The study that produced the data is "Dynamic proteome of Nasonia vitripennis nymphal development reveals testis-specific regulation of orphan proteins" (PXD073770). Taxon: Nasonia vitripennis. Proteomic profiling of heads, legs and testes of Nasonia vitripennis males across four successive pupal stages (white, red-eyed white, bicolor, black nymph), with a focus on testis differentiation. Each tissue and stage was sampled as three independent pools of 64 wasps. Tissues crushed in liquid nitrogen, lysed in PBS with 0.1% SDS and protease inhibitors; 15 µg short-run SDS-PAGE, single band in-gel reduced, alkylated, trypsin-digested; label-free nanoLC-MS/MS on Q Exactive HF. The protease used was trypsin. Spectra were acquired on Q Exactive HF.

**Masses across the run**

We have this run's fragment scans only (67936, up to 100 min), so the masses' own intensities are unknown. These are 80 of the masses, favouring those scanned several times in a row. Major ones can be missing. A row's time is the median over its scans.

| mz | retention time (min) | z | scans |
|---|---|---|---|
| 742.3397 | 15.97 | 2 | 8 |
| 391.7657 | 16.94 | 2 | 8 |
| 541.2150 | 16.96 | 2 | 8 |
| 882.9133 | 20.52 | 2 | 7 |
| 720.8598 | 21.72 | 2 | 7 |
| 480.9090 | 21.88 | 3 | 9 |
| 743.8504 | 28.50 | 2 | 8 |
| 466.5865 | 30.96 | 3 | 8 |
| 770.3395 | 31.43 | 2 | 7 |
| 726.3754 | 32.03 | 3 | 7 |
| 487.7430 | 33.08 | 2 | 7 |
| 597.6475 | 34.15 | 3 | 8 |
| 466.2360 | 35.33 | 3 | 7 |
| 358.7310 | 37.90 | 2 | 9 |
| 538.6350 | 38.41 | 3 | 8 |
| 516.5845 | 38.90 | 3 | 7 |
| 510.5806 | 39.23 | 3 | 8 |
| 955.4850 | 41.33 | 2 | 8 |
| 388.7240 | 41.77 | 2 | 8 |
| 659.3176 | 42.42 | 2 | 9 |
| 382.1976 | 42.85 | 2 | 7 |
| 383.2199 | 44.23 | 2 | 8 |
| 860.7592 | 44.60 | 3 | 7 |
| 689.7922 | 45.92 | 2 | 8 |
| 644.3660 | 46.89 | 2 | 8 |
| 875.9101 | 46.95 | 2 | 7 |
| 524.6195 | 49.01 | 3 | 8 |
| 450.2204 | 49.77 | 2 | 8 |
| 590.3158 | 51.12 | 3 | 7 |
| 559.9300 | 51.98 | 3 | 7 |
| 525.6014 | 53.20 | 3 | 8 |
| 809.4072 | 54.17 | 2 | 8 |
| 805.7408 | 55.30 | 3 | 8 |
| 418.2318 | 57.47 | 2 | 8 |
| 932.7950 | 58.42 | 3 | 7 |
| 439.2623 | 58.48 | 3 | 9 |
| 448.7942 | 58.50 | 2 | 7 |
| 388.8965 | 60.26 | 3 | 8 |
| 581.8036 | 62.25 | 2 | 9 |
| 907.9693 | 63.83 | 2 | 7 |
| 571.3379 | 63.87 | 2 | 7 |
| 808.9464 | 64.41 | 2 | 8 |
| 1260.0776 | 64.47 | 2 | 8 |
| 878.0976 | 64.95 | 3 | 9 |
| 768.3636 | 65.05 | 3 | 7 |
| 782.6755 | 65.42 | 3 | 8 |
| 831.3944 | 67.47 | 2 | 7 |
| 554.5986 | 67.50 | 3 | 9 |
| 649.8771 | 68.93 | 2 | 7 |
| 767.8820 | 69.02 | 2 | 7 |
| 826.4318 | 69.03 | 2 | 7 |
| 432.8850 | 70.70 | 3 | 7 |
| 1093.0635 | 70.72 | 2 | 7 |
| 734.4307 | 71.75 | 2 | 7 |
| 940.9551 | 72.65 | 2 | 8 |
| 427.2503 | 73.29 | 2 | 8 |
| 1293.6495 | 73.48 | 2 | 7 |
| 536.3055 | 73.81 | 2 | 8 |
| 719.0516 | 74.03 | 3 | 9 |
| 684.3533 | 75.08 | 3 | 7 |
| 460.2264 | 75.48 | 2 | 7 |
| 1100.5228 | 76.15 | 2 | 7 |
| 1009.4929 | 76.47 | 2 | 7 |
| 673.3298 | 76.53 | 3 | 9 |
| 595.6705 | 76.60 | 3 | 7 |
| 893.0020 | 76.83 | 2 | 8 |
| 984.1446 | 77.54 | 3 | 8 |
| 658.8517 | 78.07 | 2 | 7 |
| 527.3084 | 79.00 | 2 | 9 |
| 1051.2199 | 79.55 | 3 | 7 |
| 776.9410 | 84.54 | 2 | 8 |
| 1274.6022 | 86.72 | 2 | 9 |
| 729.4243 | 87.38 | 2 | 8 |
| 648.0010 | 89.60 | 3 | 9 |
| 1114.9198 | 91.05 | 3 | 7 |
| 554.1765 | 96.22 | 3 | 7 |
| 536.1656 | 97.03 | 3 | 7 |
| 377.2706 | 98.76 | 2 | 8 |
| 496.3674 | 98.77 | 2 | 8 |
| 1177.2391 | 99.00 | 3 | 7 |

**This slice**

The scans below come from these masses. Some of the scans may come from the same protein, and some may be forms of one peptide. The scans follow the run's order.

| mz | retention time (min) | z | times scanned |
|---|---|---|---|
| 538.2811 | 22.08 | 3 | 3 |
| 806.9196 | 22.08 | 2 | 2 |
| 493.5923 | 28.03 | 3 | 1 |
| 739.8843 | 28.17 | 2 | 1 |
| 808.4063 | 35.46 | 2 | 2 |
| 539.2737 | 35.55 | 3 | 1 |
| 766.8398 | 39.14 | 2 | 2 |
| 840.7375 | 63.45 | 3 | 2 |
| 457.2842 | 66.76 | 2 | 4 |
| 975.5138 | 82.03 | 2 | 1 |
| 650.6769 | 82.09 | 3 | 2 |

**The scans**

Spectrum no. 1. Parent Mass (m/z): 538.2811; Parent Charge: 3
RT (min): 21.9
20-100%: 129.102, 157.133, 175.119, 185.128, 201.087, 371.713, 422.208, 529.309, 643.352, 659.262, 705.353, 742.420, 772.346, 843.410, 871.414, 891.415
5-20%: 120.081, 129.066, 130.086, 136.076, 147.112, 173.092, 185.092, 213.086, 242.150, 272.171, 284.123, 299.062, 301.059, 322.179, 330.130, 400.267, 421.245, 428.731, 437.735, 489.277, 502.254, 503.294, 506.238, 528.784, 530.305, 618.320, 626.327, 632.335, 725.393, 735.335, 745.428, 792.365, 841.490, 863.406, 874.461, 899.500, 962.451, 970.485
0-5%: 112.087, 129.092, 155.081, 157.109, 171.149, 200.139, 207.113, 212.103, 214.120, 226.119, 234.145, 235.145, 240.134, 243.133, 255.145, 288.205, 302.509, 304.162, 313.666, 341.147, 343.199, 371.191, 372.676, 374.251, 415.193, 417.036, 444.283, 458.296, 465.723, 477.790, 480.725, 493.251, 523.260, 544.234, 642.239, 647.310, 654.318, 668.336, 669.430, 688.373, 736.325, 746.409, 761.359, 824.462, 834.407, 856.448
Peak labels:
175.12: y1 +R
272.17: y2 +P
400.27: y3 +K
529.31: y4 +E
643.35: y5 +N
322.18: y5++
742.42: y6 +V
371.71: y6++
841.49: y7 +V
421.25: y7++
477.79: y8++ +I
415.19: b3 +REE
544.23: b4 +E
659.26: b5 +D
772.35: b6 +I
871.41: b7 +V
970.49: b8 +V
157.11: y1-H2O
255.15: y2-NH3
626.33: y5-NH3
313.67: y5-NH3++
725.39: y6-NH3
824.46: y7-NH3
642.24: b5-NH3
214.12: int(VN)
112.09: imm. R-NH3
Rank 1: REEEDIVVNEKPR (prob. 99%)
From: Titin (A0A7M7QQV0)
Probable second peptide in the scan: LAGESESNLR/2 at m/z 538.27, with b2 185.13, b3 242.15, y2 288.21, b4 371.19, y4 489.28, y5 618.32, y6 705.35, y8 891.42, y9 962.45

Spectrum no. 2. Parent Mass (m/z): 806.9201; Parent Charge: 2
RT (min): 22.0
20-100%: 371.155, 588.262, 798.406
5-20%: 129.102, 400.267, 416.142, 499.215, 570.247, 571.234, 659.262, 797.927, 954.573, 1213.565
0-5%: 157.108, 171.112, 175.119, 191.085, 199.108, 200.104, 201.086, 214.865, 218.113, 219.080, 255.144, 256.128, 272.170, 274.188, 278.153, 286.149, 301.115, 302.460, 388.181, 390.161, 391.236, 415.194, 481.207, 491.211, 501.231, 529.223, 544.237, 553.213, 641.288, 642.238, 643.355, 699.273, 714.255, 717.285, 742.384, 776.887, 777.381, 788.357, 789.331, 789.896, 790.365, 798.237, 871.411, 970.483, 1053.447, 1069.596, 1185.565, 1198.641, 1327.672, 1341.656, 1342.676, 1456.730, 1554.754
The same neutral mass as scan 1, in a different charge state and at about the same time. Shared peaks include scan 1's b4, b5, b7, b8, y1, y2, y3 and y5.
Peak labels:
175.12: y1 +R
272.17: y2 +P
400.27: y3 +K
643.36: y5 +NE
954.57: y8 +IVV
1069.60: y9 +D
1198.64: y10 +E
1327.67: y11 +E
1456.73: y12 +E
286.15: b2 +RE
415.19: b3 +E
544.24: b4 +E
659.26: b5 +D
871.41: b7 +IV
970.48: b8 +V
1213.57: b10 +NE
1341.66: b11 +K
157.11: y1-H2O
255.14: y2-NH3
642.24: b5-NH3
797.93: p-H2O++
798.41: p-NH3++
Rank 1: REEEDIVVNEKPR (prob. 99%)
From: Titin (A0A7M7QQV0)

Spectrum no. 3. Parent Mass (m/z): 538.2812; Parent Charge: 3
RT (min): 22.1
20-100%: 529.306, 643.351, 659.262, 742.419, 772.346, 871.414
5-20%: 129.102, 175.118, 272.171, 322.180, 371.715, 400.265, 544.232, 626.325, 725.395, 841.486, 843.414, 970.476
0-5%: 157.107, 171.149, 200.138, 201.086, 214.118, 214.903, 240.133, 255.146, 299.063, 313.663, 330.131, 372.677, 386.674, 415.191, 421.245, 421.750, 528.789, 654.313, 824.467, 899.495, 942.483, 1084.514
Same precursor as scan 1 and at about the same time. The peaks in common include scan 1's y3, y4, y5, y5++, y6, y6++, y7 and y7++.
Peak labels:
175.12: y1 +R
272.17: y2 +P
400.27: y3 +K
529.31: y4 +E
643.35: y5 +N
322.18: y5++
742.42: y6 +V
371.72: y6++
841.49: y7 +V
421.25: y7++
415.19: b3 +REE
544.23: b4 +E
659.26: b5 +D
330.13: b5++
772.35: b6 +I
386.67: b6++
871.41: b7 +V
970.48: b8 +V
1084.51: b9 +N
157.11: y1-H2O
255.15: y2-NH3
626.33: y5-NH3
313.66: y5-NH3++
725.40: y6-NH3
824.47: y7-NH3
843.41: a7
942.48: a8
214.12: int(VN)
Rank 1: REEEDIVVNEKPR (prob. 99%)
From: Titin (A0A7M7QQV0)

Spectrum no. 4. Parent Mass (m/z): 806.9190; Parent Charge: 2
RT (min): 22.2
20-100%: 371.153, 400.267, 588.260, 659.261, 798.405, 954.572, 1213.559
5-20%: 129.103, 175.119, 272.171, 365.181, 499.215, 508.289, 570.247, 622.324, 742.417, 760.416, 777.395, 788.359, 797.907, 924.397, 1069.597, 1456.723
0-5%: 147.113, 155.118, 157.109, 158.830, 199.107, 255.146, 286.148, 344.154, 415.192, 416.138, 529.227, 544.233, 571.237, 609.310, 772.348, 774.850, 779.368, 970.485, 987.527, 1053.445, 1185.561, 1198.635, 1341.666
Same neutral mass as scan 3, in a different charge state and at about the same time. The peaks in common include that scan's b4, b5, b6, b8, y1, y2, y3 and y6.
Peak labels:
175.12: y1 +R
272.17: y2 +P
400.27: y3 +K
742.42: y6 +VNE
954.57: y8 +IV
1069.60: y9 +D
1198.64: y10 +E
1456.72: y12 +EE
286.15: b2 +RE
415.19: b3 +E
544.23: b4 +E
659.26: b5 +D
772.35: b6 +I
970.49: b8 +VV
1213.56: b10 +NE
1341.67: b11 +K
157.11: y1-H2O
255.15: y2-NH3
797.91: p-H2O++
798.41: p-NH3++
Rank 1: REEEDIVVNEKPR (prob. 99%)
From: Titin (A0A7M7QQV0)

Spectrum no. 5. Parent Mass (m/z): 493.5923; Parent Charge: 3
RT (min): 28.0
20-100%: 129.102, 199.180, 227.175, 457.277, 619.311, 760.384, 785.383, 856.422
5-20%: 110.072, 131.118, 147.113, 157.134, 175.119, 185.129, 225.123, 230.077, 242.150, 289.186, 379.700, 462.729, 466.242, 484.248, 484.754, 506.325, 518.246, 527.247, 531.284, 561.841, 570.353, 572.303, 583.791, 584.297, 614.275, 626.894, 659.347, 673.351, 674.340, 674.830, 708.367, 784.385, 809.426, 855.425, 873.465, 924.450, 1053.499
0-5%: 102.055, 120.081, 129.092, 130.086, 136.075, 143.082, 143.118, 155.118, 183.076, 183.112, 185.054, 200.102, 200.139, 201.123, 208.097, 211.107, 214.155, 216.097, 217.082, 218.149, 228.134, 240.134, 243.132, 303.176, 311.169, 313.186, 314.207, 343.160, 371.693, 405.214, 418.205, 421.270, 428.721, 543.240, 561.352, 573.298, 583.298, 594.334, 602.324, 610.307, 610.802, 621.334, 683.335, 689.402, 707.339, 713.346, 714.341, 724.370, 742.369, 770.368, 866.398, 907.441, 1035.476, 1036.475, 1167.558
Peak labels:
175.12: y1 +R
303.18: y2 +Q
466.24: y3 +Y
594.33: y4 +K
708.37: y5 +N
809.43: y6 +T
405.21: y6++
924.45: y7 +D
462.73: y7++
1053.50: y8 +E
527.25: y8++
583.79: y9++ +L
619.31: y10++ +A
683.34: y11++ +Q
242.15: b2 +LQ
313.19: b3 +A
1035.48: y8-H2O
1036.48: y8-NH3
518.25: y8-H2O++
610.31: y10-H2O++
610.80: y10-NH3++
674.34: y11-H2O++
674.83: y11-NH3++
225.12: b2-NH3
214.16: a2
102.06: imm. E
136.08: imm. Y
584.30: y9++ M+1
Rank 1: LQALEDTNKYQR (prob. 99%)
From: Titin (A0A7M7QQV0)

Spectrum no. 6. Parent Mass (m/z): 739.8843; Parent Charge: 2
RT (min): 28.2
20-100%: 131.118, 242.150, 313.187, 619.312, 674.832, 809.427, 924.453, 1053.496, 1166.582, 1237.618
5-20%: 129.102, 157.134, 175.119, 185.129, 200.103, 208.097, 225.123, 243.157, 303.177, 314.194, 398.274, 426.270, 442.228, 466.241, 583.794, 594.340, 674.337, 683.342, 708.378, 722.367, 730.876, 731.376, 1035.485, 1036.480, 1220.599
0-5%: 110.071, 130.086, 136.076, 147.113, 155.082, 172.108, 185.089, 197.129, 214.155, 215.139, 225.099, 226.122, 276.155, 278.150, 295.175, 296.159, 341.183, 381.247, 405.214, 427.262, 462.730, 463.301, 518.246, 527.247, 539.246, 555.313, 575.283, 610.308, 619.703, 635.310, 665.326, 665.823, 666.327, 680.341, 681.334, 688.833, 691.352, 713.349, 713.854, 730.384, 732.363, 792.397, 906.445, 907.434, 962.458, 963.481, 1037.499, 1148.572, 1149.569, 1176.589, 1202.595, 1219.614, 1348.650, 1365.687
Same neutral mass as scan 5, in a different charge state and at about the same time. Shared peaks include that scan's y6++, y7, y7++, y8, y8++, y9++, y10++ and y11++.
Peak labels:
175.12: y1 +R
303.18: y2 +Q
466.24: y3 +Y
594.34: y4 +K
708.38: y5 +N
809.43: y6 +T
405.21: y6++
924.45: y7 +D
462.73: y7++
1053.50: y8 +E
527.25: y8++
1166.58: y9 +L
583.79: y9++
1237.62: y10 +A
619.31: y10++
1365.69: y11 +Q
683.34: y11++
242.15: b2 +LQ
313.19: b3 +A
426.27: b4 +L
555.31: b5 +E
1176.59: b10
691.35: y5-NH3
792.40: y6-NH3
906.45: y7-H2O
907.43: y7-NH3
1035.49: y8-H2O
518.25: y8-H2O++
1148.57: y9-H2O
575.28: y9-NH3++
1219.61: y10-H2O
1220.60: y10-NH3
610.31: y10-H2O++
1348.65: y11-NH3
674.34: y11-H2O++
674.83: y11-NH3++
225.12: b2-NH3
295.18: b3-H2O
296.16: b3-NH3
214.16: a2
398.27: a4
730.88: p-H2O++
731.38: p-NH3++
157.13: int(AL-CO)
172.11: int(QA-CO)
185.13: int(AL)
200.10: int(QA)
442.23: int(QALE)
136.08: imm. Y
1036.48: y8-H2O M+1
Rank 1: LQALEDTNKYQR (prob. 99%)
From: Titin (A0A7M7QQV0)

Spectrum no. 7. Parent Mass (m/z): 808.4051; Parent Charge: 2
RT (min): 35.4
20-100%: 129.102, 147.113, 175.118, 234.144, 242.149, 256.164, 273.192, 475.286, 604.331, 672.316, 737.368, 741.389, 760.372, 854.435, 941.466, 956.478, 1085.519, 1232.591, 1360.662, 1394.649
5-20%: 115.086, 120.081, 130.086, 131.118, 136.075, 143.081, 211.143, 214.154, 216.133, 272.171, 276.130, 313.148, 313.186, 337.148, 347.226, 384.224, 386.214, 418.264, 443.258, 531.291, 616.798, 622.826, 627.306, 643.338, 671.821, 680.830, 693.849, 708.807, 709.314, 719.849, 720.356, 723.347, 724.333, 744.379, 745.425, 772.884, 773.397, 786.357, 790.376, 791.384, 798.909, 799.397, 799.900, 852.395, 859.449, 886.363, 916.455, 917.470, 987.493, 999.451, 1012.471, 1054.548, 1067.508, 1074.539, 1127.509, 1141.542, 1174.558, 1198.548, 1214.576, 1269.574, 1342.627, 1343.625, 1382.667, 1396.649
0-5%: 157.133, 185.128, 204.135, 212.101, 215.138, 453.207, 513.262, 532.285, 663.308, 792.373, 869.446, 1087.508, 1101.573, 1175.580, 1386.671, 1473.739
Peak labels:
147.11: y1 +K
234.14: y2 +S
347.23: y3 +L
418.26: y4 +A
475.29: y5 +G
604.33: y6 +E
741.39: y7 +H
869.45: y8 +Q
956.48: y9 +S
1085.52: y10 +E
1232.59: y11 +F
616.80: y11++
680.83: y12++ +Q
1473.74: y13 +L
737.37: y13++
772.88: y14++ +A
143.08: b2 +AA
256.16: b3 +L
384.22: b4 +Q
531.29: b5 +F
1198.55: b11
1269.57: b12 +A
1382.67: b13 +L
129.10: y1-H2O
130.09: y1-NH3
216.13: y2-H2O
1067.51: y10-H2O
1214.58: y11-H2O
1342.63: y12-H2O
1343.63: y12-NH3
671.82: y12-H2O++
672.32: y12-NH3++
115.09: a2
799.40: p-H2O++
799.90: p-NH3++
157.13: int(AL-CO)
185.13: int(AL)
214.15: int(LQ-CO)
242.15: int(LQ)
313.19: int(ALQ)
120.08: imm. F
Rank 1: AALQFESQHEGALSK (prob. 99%)
From: Titin (A0A7M7QQV0)

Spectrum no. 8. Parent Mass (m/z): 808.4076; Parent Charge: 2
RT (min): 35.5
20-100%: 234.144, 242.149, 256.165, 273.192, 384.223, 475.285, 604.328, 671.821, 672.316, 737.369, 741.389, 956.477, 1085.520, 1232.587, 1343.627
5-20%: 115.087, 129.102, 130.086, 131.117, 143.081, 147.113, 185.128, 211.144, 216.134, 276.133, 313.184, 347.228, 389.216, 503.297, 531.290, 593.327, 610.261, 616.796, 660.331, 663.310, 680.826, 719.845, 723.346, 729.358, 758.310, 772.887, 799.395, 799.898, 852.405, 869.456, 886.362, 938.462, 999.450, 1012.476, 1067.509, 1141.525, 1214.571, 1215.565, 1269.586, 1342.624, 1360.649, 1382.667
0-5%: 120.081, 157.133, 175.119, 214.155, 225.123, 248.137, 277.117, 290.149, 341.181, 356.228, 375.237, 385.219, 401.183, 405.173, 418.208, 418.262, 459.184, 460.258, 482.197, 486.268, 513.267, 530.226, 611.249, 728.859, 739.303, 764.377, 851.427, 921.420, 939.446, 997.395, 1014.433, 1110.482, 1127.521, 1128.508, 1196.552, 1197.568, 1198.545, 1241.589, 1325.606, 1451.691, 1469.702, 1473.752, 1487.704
The same precursor as scan 7 and at about the same time. Recurring here: scan 7's y7, y9, y10, y11, y11++, y12++, y13++ and y14++.
Peak labels:
147.11: y1 +K
234.14: y2 +S
347.23: y3 +L
418.26: y4 +A
475.29: y5 +G
604.33: y6 +E
741.39: y7 +H
956.48: y9 +SQ
1085.52: y10 +E
1232.59: y11 +F
616.80: y11++
1360.65: y12 +Q
680.83: y12++
737.37: y13++ +L
772.89: y14++ +A
143.08: b2 +AA
256.17: b3 +L
384.22: b4 +Q
531.29: b5 +F
660.33: b6 +E
1012.48: b9 +SQH
1141.53: b10 +E
1198.55: b11 +G
1269.59: b12 +A
1382.67: b13 +L
1469.70: b14 +S
129.10: y1-H2O
130.09: y1-NH3
216.13: y2-H2O
851.43: y8-H2O
938.46: y9-H2O
939.45: y9-NH3
1067.51: y10-H2O
1214.57: y11-H2O
1215.57: y11-NH3
1342.62: y12-H2O
1343.63: y12-NH3
671.82: y12-H2O++
672.32: y12-NH3++
728.86: y13-NH3++
764.38: y14-NH3++
729.36: b7-H2O
1451.69: b14-H2O
115.09: a2
356.23: a4
503.30: a5
1241.59: a12
799.40: p-H2O++
799.90: p-NH3++
157.13: int(AL-CO)
185.13: int(AL)
214.16: int(LQ-CO)
242.15: int(LQ)
248.14: int(QF-CO)
276.13: int(QF)
277.12: int(FE)
313.18: int(ALQ)
389.22: int(LQF)
405.17: int(QFE)
482.20: int(ESQH)
120.08: imm. F
Rank 1: AALQFESQHEGALSK (prob. 99%)
From: Titin (A0A7M7QQV0)

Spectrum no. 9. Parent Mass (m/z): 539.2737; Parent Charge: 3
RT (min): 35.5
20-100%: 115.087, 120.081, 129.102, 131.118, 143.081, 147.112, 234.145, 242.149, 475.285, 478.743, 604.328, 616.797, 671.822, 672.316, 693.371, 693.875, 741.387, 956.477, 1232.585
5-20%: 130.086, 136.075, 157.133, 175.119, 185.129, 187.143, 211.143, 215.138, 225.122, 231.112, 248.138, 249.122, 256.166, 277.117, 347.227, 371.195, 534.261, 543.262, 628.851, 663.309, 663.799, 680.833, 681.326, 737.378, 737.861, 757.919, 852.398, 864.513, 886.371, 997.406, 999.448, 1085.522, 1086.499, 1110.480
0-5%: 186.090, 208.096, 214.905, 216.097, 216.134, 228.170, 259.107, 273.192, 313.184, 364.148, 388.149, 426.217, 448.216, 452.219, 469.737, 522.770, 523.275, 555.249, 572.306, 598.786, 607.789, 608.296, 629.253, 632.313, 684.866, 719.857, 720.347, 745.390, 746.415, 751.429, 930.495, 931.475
Same neutral mass as scan 8, at another charge and at about the same time. Shared peaks include that scan's y5, y6, y7, y9, y10, y11, y11++ and y12++.
Peak labels:
147.11: y1 +K
234.15: y2 +S
347.23: y3 +L
475.29: y5 +GA
604.33: y6 +E
741.39: y7 +H
371.20: y7++
956.48: y9 +SQ
478.74: y9++
1085.52: y10 +E
543.26: y10++
1232.59: y11 +F
616.80: y11++
680.83: y12++ +Q
143.08: b2 +AA
256.17: b3 +L
129.10: y1-H2O
130.09: y1-NH3
216.13: y2-H2O
426.22: y8-H2O++
469.74: y9-H2O++
534.26: y10-H2O++
607.79: y11-H2O++
671.82: y12-H2O++
672.32: y12-NH3++
115.09: a2
228.17: a3
157.13: int(AL-CO)
185.13: int(AL)
216.10: int(SQ)
242.15: int(LQ)
249.12: int(FE-CO)
259.11: int(FE-H2O)
277.12: int(FE)
313.18: int(ALQ)
364.15: int(FES)
120.08: imm. F
608.30: y11-H2O++ M+1
Rank 1: AALQFESQHEGALSK (prob. 99%)
From: Titin (A0A7M7QQV0)

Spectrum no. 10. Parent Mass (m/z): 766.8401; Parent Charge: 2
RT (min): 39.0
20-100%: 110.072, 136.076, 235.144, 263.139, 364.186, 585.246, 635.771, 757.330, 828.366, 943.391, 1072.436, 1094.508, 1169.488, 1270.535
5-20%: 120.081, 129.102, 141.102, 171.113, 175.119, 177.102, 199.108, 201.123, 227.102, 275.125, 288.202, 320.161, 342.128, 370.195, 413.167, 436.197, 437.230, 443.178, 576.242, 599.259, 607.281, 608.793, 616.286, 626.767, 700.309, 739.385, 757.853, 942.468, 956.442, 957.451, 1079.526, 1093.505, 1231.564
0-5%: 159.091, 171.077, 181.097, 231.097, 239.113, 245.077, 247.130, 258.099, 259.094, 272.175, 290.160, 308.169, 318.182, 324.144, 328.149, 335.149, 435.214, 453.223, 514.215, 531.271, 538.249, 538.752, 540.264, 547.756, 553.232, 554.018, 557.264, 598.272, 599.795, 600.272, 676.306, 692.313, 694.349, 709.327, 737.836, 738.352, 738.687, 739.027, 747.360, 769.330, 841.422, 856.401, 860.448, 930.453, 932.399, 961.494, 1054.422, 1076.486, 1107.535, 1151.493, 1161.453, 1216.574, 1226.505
Peak labels:
175.12: y1 +R
335.15: y2 +C(cam)
436.20: y3 +T
599.26: y4 +Y
700.31: y5 +T
757.33: y6 +G
828.37: y7 +A
943.39: y8 +D
1072.44: y9 +E
1169.49: y10 +P
585.25: y10++
1270.54: y11 +T
635.77: y11++
263.14: b2 +YV
364.19: b3 +T
1054.42: y9-H2O
576.24: y10-H2O++
626.77: y11-H2O++
676.31: y12-H2O++
235.14: a2
171.11: int(TP-CO)
181.10: int(TP-H2O)
199.11: int(TP)
201.12: int(VT)
227.10: int(PE)
245.08: int(ED)
328.15: int(TPE)
342.13: int(PED)
413.17: int(PEDA)
443.18: int(TPED)
136.08: imm. Y
Rank 1: YVTPEDAGTYTC(cam)R (prob. 99%)
From: Titin (A0A7M7QQV0)

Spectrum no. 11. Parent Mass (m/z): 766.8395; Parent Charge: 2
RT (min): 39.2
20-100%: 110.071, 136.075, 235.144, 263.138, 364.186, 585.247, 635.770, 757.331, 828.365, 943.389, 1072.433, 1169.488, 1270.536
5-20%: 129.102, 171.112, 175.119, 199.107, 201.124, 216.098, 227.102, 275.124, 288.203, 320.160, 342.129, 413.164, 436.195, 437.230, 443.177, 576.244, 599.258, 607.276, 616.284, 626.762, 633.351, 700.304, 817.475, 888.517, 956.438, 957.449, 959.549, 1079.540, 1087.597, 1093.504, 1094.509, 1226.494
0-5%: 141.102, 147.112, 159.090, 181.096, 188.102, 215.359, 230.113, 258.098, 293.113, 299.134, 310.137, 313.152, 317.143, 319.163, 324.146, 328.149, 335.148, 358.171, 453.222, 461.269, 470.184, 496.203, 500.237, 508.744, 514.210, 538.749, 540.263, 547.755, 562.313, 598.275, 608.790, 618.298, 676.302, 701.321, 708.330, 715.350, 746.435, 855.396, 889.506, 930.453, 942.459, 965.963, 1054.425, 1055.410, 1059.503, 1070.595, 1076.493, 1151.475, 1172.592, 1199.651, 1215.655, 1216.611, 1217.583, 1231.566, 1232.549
Same precursor as scan 10 and at about the same time. Recurring here: scan 10's y6, y7, y8, y9, y10, y10++, y11 and y11++.
Peak labels:
175.12: y1 +R
335.15: y2 +C(cam)
436.20: y3 +T
599.26: y4 +Y
700.30: y5 +T
757.33: y6 +G
828.37: y7 +A
943.39: y8 +D
1072.43: y9 +E
1169.49: y10 +P
585.25: y10++
1270.54: y11 +T
635.77: y11++
263.14: b2 +YV
364.19: b3 +T
1054.43: y9-H2O
1055.41: y9-NH3
1151.48: y10-H2O
576.24: y10-H2O++
626.76: y11-H2O++
676.30: y12-H2O++
235.14: a2
171.11: int(TP-CO)
181.10: int(TP-H2O)
199.11: int(TP)
201.12: int(VT)
227.10: int(PE)
230.11: int(AGT)
310.14: int(TPE-H2O)
328.15: int(TPE)
342.13: int(PED)
413.16: int(PEDA)
443.18: int(TPED)
470.18: int(PEDAG)
136.08: imm. Y
Rank 1: YVTPEDAGTYTC(cam)R (prob. 99%)
From: Titin (A0A7M7QQV0)

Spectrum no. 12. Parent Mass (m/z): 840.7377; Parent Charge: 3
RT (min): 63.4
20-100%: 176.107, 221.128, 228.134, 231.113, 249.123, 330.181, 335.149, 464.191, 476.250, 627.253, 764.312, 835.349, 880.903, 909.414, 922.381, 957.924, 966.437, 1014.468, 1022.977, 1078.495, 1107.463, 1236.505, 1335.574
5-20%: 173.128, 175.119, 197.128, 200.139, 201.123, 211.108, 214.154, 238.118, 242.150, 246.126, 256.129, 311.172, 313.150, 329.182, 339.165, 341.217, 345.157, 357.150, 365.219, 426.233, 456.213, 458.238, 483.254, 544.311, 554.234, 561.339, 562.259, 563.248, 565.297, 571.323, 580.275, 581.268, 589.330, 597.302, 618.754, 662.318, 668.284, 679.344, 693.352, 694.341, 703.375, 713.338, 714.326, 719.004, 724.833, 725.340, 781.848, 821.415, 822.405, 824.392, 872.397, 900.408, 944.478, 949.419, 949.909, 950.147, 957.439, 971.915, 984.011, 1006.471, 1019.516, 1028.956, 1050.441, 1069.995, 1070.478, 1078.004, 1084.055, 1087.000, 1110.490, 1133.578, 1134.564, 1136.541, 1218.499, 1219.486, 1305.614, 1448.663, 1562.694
Peak labels:
175.12: y1 +R
335.15: y2 +C(cam)
464.19: y3 +E
627.25: y4 +Y
764.31: y5 +H
835.35: y6 +A
922.38: y7 +S
1050.44: y8 +Q
1107.46: y9 +G
554.23: y9++
1236.51: y10 +E
618.75: y10++
1335.57: y11 +V
668.28: y11++
1448.66: y12 +L
724.83: y12++
1562.69: y13 +N
781.85: y13++
880.90: y15++ +PT
909.41: y16++ +G
966.44: y17++ +N
1022.98: y18++ +L
1087.00: y19++ +Q
1136.54: y20++ +V
249.12: b2 +FT
476.25: b4 +VQ
589.33: b5 +L
703.38: b6 +N
1218.50: y10-H2O
1219.49: y10-NH3
872.40: y15-NH3++
900.41: y16-H2O++
957.44: y17-H2O++
957.92: y17-NH3++
1014.47: y18-NH3++
1078.00: y19-H2O++
1078.50: y19-NH3++
231.11: b2-H2O
330.18: b3-H2O
458.24: b4-H2O
571.32: b5-H2O
221.13: a2
561.34: a5
173.13: int(TV-CO)
200.14: int(VQ-CO)
201.12: int(TV)
214.15: int(QL-CO)
228.13: int(VQ)
238.12: int(GPT-H2O)
242.15: int(QL)
256.13: int(GPT)
311.17: int(TVQ-H2O)
313.15: int(PTN)
329.18: int(TVQ)
341.22: int(VQL)
426.23: int(PTNL)
725.34: y12++ M+1
Rank 1: FTVQLNGPTNLVEGQSAHYEC(cam)R (prob. 99%)
From: Titin (A0A7M7QQV0)

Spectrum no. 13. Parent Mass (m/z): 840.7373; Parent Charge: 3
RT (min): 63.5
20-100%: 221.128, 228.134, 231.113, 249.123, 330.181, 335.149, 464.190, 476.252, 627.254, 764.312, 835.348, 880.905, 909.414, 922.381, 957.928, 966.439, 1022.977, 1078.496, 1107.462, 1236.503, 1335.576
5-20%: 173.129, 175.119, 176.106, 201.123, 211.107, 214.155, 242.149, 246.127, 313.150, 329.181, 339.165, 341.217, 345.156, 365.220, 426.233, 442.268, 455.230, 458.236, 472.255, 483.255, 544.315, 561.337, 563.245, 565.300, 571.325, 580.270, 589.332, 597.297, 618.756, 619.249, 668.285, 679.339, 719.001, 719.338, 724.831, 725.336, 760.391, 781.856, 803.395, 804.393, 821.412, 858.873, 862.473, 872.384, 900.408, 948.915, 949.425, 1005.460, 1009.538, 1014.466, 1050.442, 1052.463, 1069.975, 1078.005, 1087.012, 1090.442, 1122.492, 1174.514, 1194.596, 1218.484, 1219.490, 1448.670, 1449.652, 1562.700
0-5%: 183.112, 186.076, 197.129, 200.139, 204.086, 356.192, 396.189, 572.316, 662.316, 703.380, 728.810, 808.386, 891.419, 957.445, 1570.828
The same precursor as scan 12 and at about the same time. The peaks in common include that scan's y12++, y13, y13++, y15++, y16++, y17++, y18++ and y19++.
Peak labels:
175.12: y1 +R
335.15: y2 +C(cam)
464.19: y3 +E
627.25: y4 +Y
764.31: y5 +H
835.35: y6 +A
922.38: y7 +S
1050.44: y8 +Q
1107.46: y9 +G
1236.50: y10 +E
618.76: y10++
1335.58: y11 +V
668.29: y11++
1448.67: y12 +L
724.83: y12++
1562.70: y13 +N
781.86: y13++
880.91: y15++ +PT
909.41: y16++ +G
966.44: y17++ +N
1022.98: y18++ +L
1087.01: y19++ +Q
249.12: b2 +FT
476.25: b4 +VQ
589.33: b5 +L
703.38: b6 +N
760.39: b7 +G
1090.44: y9-NH3
1218.48: y10-H2O
1219.49: y10-NH3
872.38: y15-NH3++
900.41: y16-H2O++
957.93: y17-NH3++
1014.47: y18-NH3++
1078.01: y19-H2O++
1078.50: y19-NH3++
231.11: b2-H2O
330.18: b3-H2O
458.24: b4-H2O
571.33: b5-H2O
221.13: a2
561.34: a5
173.13: int(TV-CO)
183.11: int(TV-H2O)
200.14: int(VQ-CO)
201.12: int(TV)
214.16: int(QL-CO)
228.13: int(VQ)
242.15: int(QL)
313.15: int(PTN)
329.18: int(TVQ)
341.22: int(VQL)
356.19: int(QLN)
426.23: int(PTNL)
442.27: int(TVQL)
725.34: y12++ M+1
Rank 1: FTVQLNGPTNLVEGQSAHYEC(cam)R (prob. 99%)
From: Titin (A0A7M7QQV0)

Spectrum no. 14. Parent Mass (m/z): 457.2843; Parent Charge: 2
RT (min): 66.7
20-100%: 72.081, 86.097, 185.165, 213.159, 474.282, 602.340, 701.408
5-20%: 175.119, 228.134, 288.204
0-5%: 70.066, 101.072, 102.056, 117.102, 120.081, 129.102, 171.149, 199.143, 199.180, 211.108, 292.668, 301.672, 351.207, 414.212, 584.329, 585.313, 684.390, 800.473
Peak labels:
175.12: y1 +R
288.20: y2 +L
474.28: y3 +W
602.34: y4 +Q
301.67: y4++
701.41: y5 +V
351.21: y5++
800.47: y6 +V
213.16: b2 +LV
584.33: y4-H2O
585.31: y4-NH3
185.17: a2
171.15: int(VV-CO)
199.14: int(VV)
228.13: int(VQ)
414.21: int(VQW)
72.08: imm. V
86.10: imm. L/I
101.07: imm. Q
Rank 1: LVVQWLR (prob. 99%)
From: Titin (A0A7M7QQV0)

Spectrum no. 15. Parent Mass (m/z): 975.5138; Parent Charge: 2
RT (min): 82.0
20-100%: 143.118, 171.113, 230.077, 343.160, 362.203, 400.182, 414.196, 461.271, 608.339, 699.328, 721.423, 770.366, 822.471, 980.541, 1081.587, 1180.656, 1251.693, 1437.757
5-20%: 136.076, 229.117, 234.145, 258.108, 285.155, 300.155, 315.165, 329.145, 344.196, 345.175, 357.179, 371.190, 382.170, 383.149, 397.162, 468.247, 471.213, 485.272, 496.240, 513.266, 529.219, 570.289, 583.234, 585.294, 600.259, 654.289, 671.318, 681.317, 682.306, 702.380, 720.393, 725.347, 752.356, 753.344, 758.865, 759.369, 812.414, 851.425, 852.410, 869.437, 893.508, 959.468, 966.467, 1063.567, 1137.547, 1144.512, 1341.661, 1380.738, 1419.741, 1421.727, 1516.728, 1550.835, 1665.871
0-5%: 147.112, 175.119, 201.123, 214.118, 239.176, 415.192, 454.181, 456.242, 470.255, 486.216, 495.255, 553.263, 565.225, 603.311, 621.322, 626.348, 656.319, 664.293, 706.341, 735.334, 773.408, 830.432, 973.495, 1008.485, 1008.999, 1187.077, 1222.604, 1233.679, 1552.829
Peak labels:
147.11: y1 +K
234.15: y2 +S
362.20: y3 +Q
461.27: y4 +V
608.34: y5 +F
721.42: y6 +L
822.47: y7 +T
893.51: y8 +A
980.54: y9 +S
1081.59: y10 +T
1180.66: y11 +V
1251.69: y12 +A
626.35: y12++
1380.74: y13 +E
1437.76: y14 +G
1550.84: y15 +L
1665.87: y16 +D
171.11: b2 +AV
285.16: b3 +N
400.18: b4 +D
513.27: b5 +L
570.29: b6 +G
699.33: b7 +E
770.37: b8 +A
869.44: b9 +V
344.20: y3-H2O
345.18: y3-NH3
1063.57: y10-H2O
1233.68: y12-H2O
1419.74: y14-H2O
382.17: b4-H2O
495.26: b5-H2O
496.24: b5-NH3
553.26: b6-NH3
681.32: b7-H2O
682.31: b7-NH3
752.36: b8-H2O
753.34: b8-NH3
851.43: b9-H2O
852.41: b9-NH3
143.12: a2
485.27: a5
201.12: int(VT)
214.12: int(VN)
229.12: int(DL)
230.08: int(ND)
258.11: int(GEA)
300.16: int(LGE)
315.17: int(VQS)
329.15: int(VND)
343.16: int(NDL)
357.18: int(GEAV)
371.19: int(LGEA)
Rank 1: AVNDLGEAVTSATLFVQSK (prob. 99%)
From: Titin (A0A7M7QQV0)

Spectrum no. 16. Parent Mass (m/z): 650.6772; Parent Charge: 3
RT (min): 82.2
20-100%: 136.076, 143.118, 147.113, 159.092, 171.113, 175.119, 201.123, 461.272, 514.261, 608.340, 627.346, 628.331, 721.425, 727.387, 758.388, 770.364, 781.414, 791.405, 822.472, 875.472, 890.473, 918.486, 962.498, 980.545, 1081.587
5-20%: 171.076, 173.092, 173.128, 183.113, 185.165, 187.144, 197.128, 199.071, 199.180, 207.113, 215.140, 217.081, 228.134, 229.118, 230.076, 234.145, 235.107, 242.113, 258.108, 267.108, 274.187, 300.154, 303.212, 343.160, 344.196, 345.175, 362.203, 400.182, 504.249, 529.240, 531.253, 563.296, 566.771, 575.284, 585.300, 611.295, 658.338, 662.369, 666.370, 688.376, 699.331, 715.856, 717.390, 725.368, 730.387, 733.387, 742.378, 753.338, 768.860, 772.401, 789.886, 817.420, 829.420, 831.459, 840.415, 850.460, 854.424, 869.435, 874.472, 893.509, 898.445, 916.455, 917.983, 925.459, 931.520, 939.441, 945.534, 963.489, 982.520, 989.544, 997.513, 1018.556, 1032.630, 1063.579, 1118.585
The same neutral mass as scan 15, in a different charge state and at about the same time. The peaks in common include scan 15's y3, y4, y5, y6, y7, y8, y9 and y10.
Peak labels:
147.11: y1 +K
234.15: y2 +S
362.20: y3 +Q
461.27: y4 +V
608.34: y5 +F
721.43: y6 +L
822.47: y7 +T
893.51: y8 +A
980.55: y9 +S
1081.59: y10 +T
171.11: b2 +AV
400.18: b4 +ND
699.33: b7 +LGE
770.36: b8 +A
869.44: b9 +V
344.20: y3-H2O
345.18: y3-NH3
173.09: y3-NH3++
1063.58: y10-H2O
753.34: b8-NH3
143.12: a2
742.38: a8
258.11: int(GEA)
300.15: int(LGE)
343.16: int(NDL)
Rank 1: AVNDLGEAVTSATLFVQSK (prob. 99%)
From: Titin (A0A7M7QQV0)

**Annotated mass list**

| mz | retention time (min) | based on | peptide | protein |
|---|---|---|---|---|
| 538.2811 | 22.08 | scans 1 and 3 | REEEDIVVNEKPR | Titin (A0A7M7QQV0) |
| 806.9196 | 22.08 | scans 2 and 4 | REEEDIVVNEKPR | Titin (A0A7M7QQV0) |
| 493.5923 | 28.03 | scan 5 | LQALEDTNKYQR | Titin (A0A7M7QQV0) |
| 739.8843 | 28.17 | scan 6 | LQALEDTNKYQR | Titin (A0A7M7QQV0) |
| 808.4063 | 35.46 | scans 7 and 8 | AALQFESQHEGALSK | Titin (A0A7M7QQV0) |
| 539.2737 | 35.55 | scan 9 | AALQFESQHEGALSK | Titin (A0A7M7QQV0) |
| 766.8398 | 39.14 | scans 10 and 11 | YVTPEDAGTYTC(cam)R | Titin (A0A7M7QQV0) |
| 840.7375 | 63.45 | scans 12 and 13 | FTVQLNGPTNLVEGQSAHYEC(cam)R | Titin (A0A7M7QQV0) |
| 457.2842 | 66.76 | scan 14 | LVVQWLR | Titin (A0A7M7QQV0) |
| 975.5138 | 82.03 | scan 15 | AVNDLGEAVTSATLFVQSK | Titin (A0A7M7QQV0) |
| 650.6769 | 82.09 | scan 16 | AVNDLGEAVTSATLFVQSK | Titin (A0A7M7QQV0) |

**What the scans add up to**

- Scans 1, 2, 3, 4, 5, 6, 7, 8, 9, 10, 11, 12, 13, 14, 15 and 16: 7 peptides of Titin (A0A7M7QQV0). These scans cover residues 1712-1718 and 1744-1837 of its 20151 residues.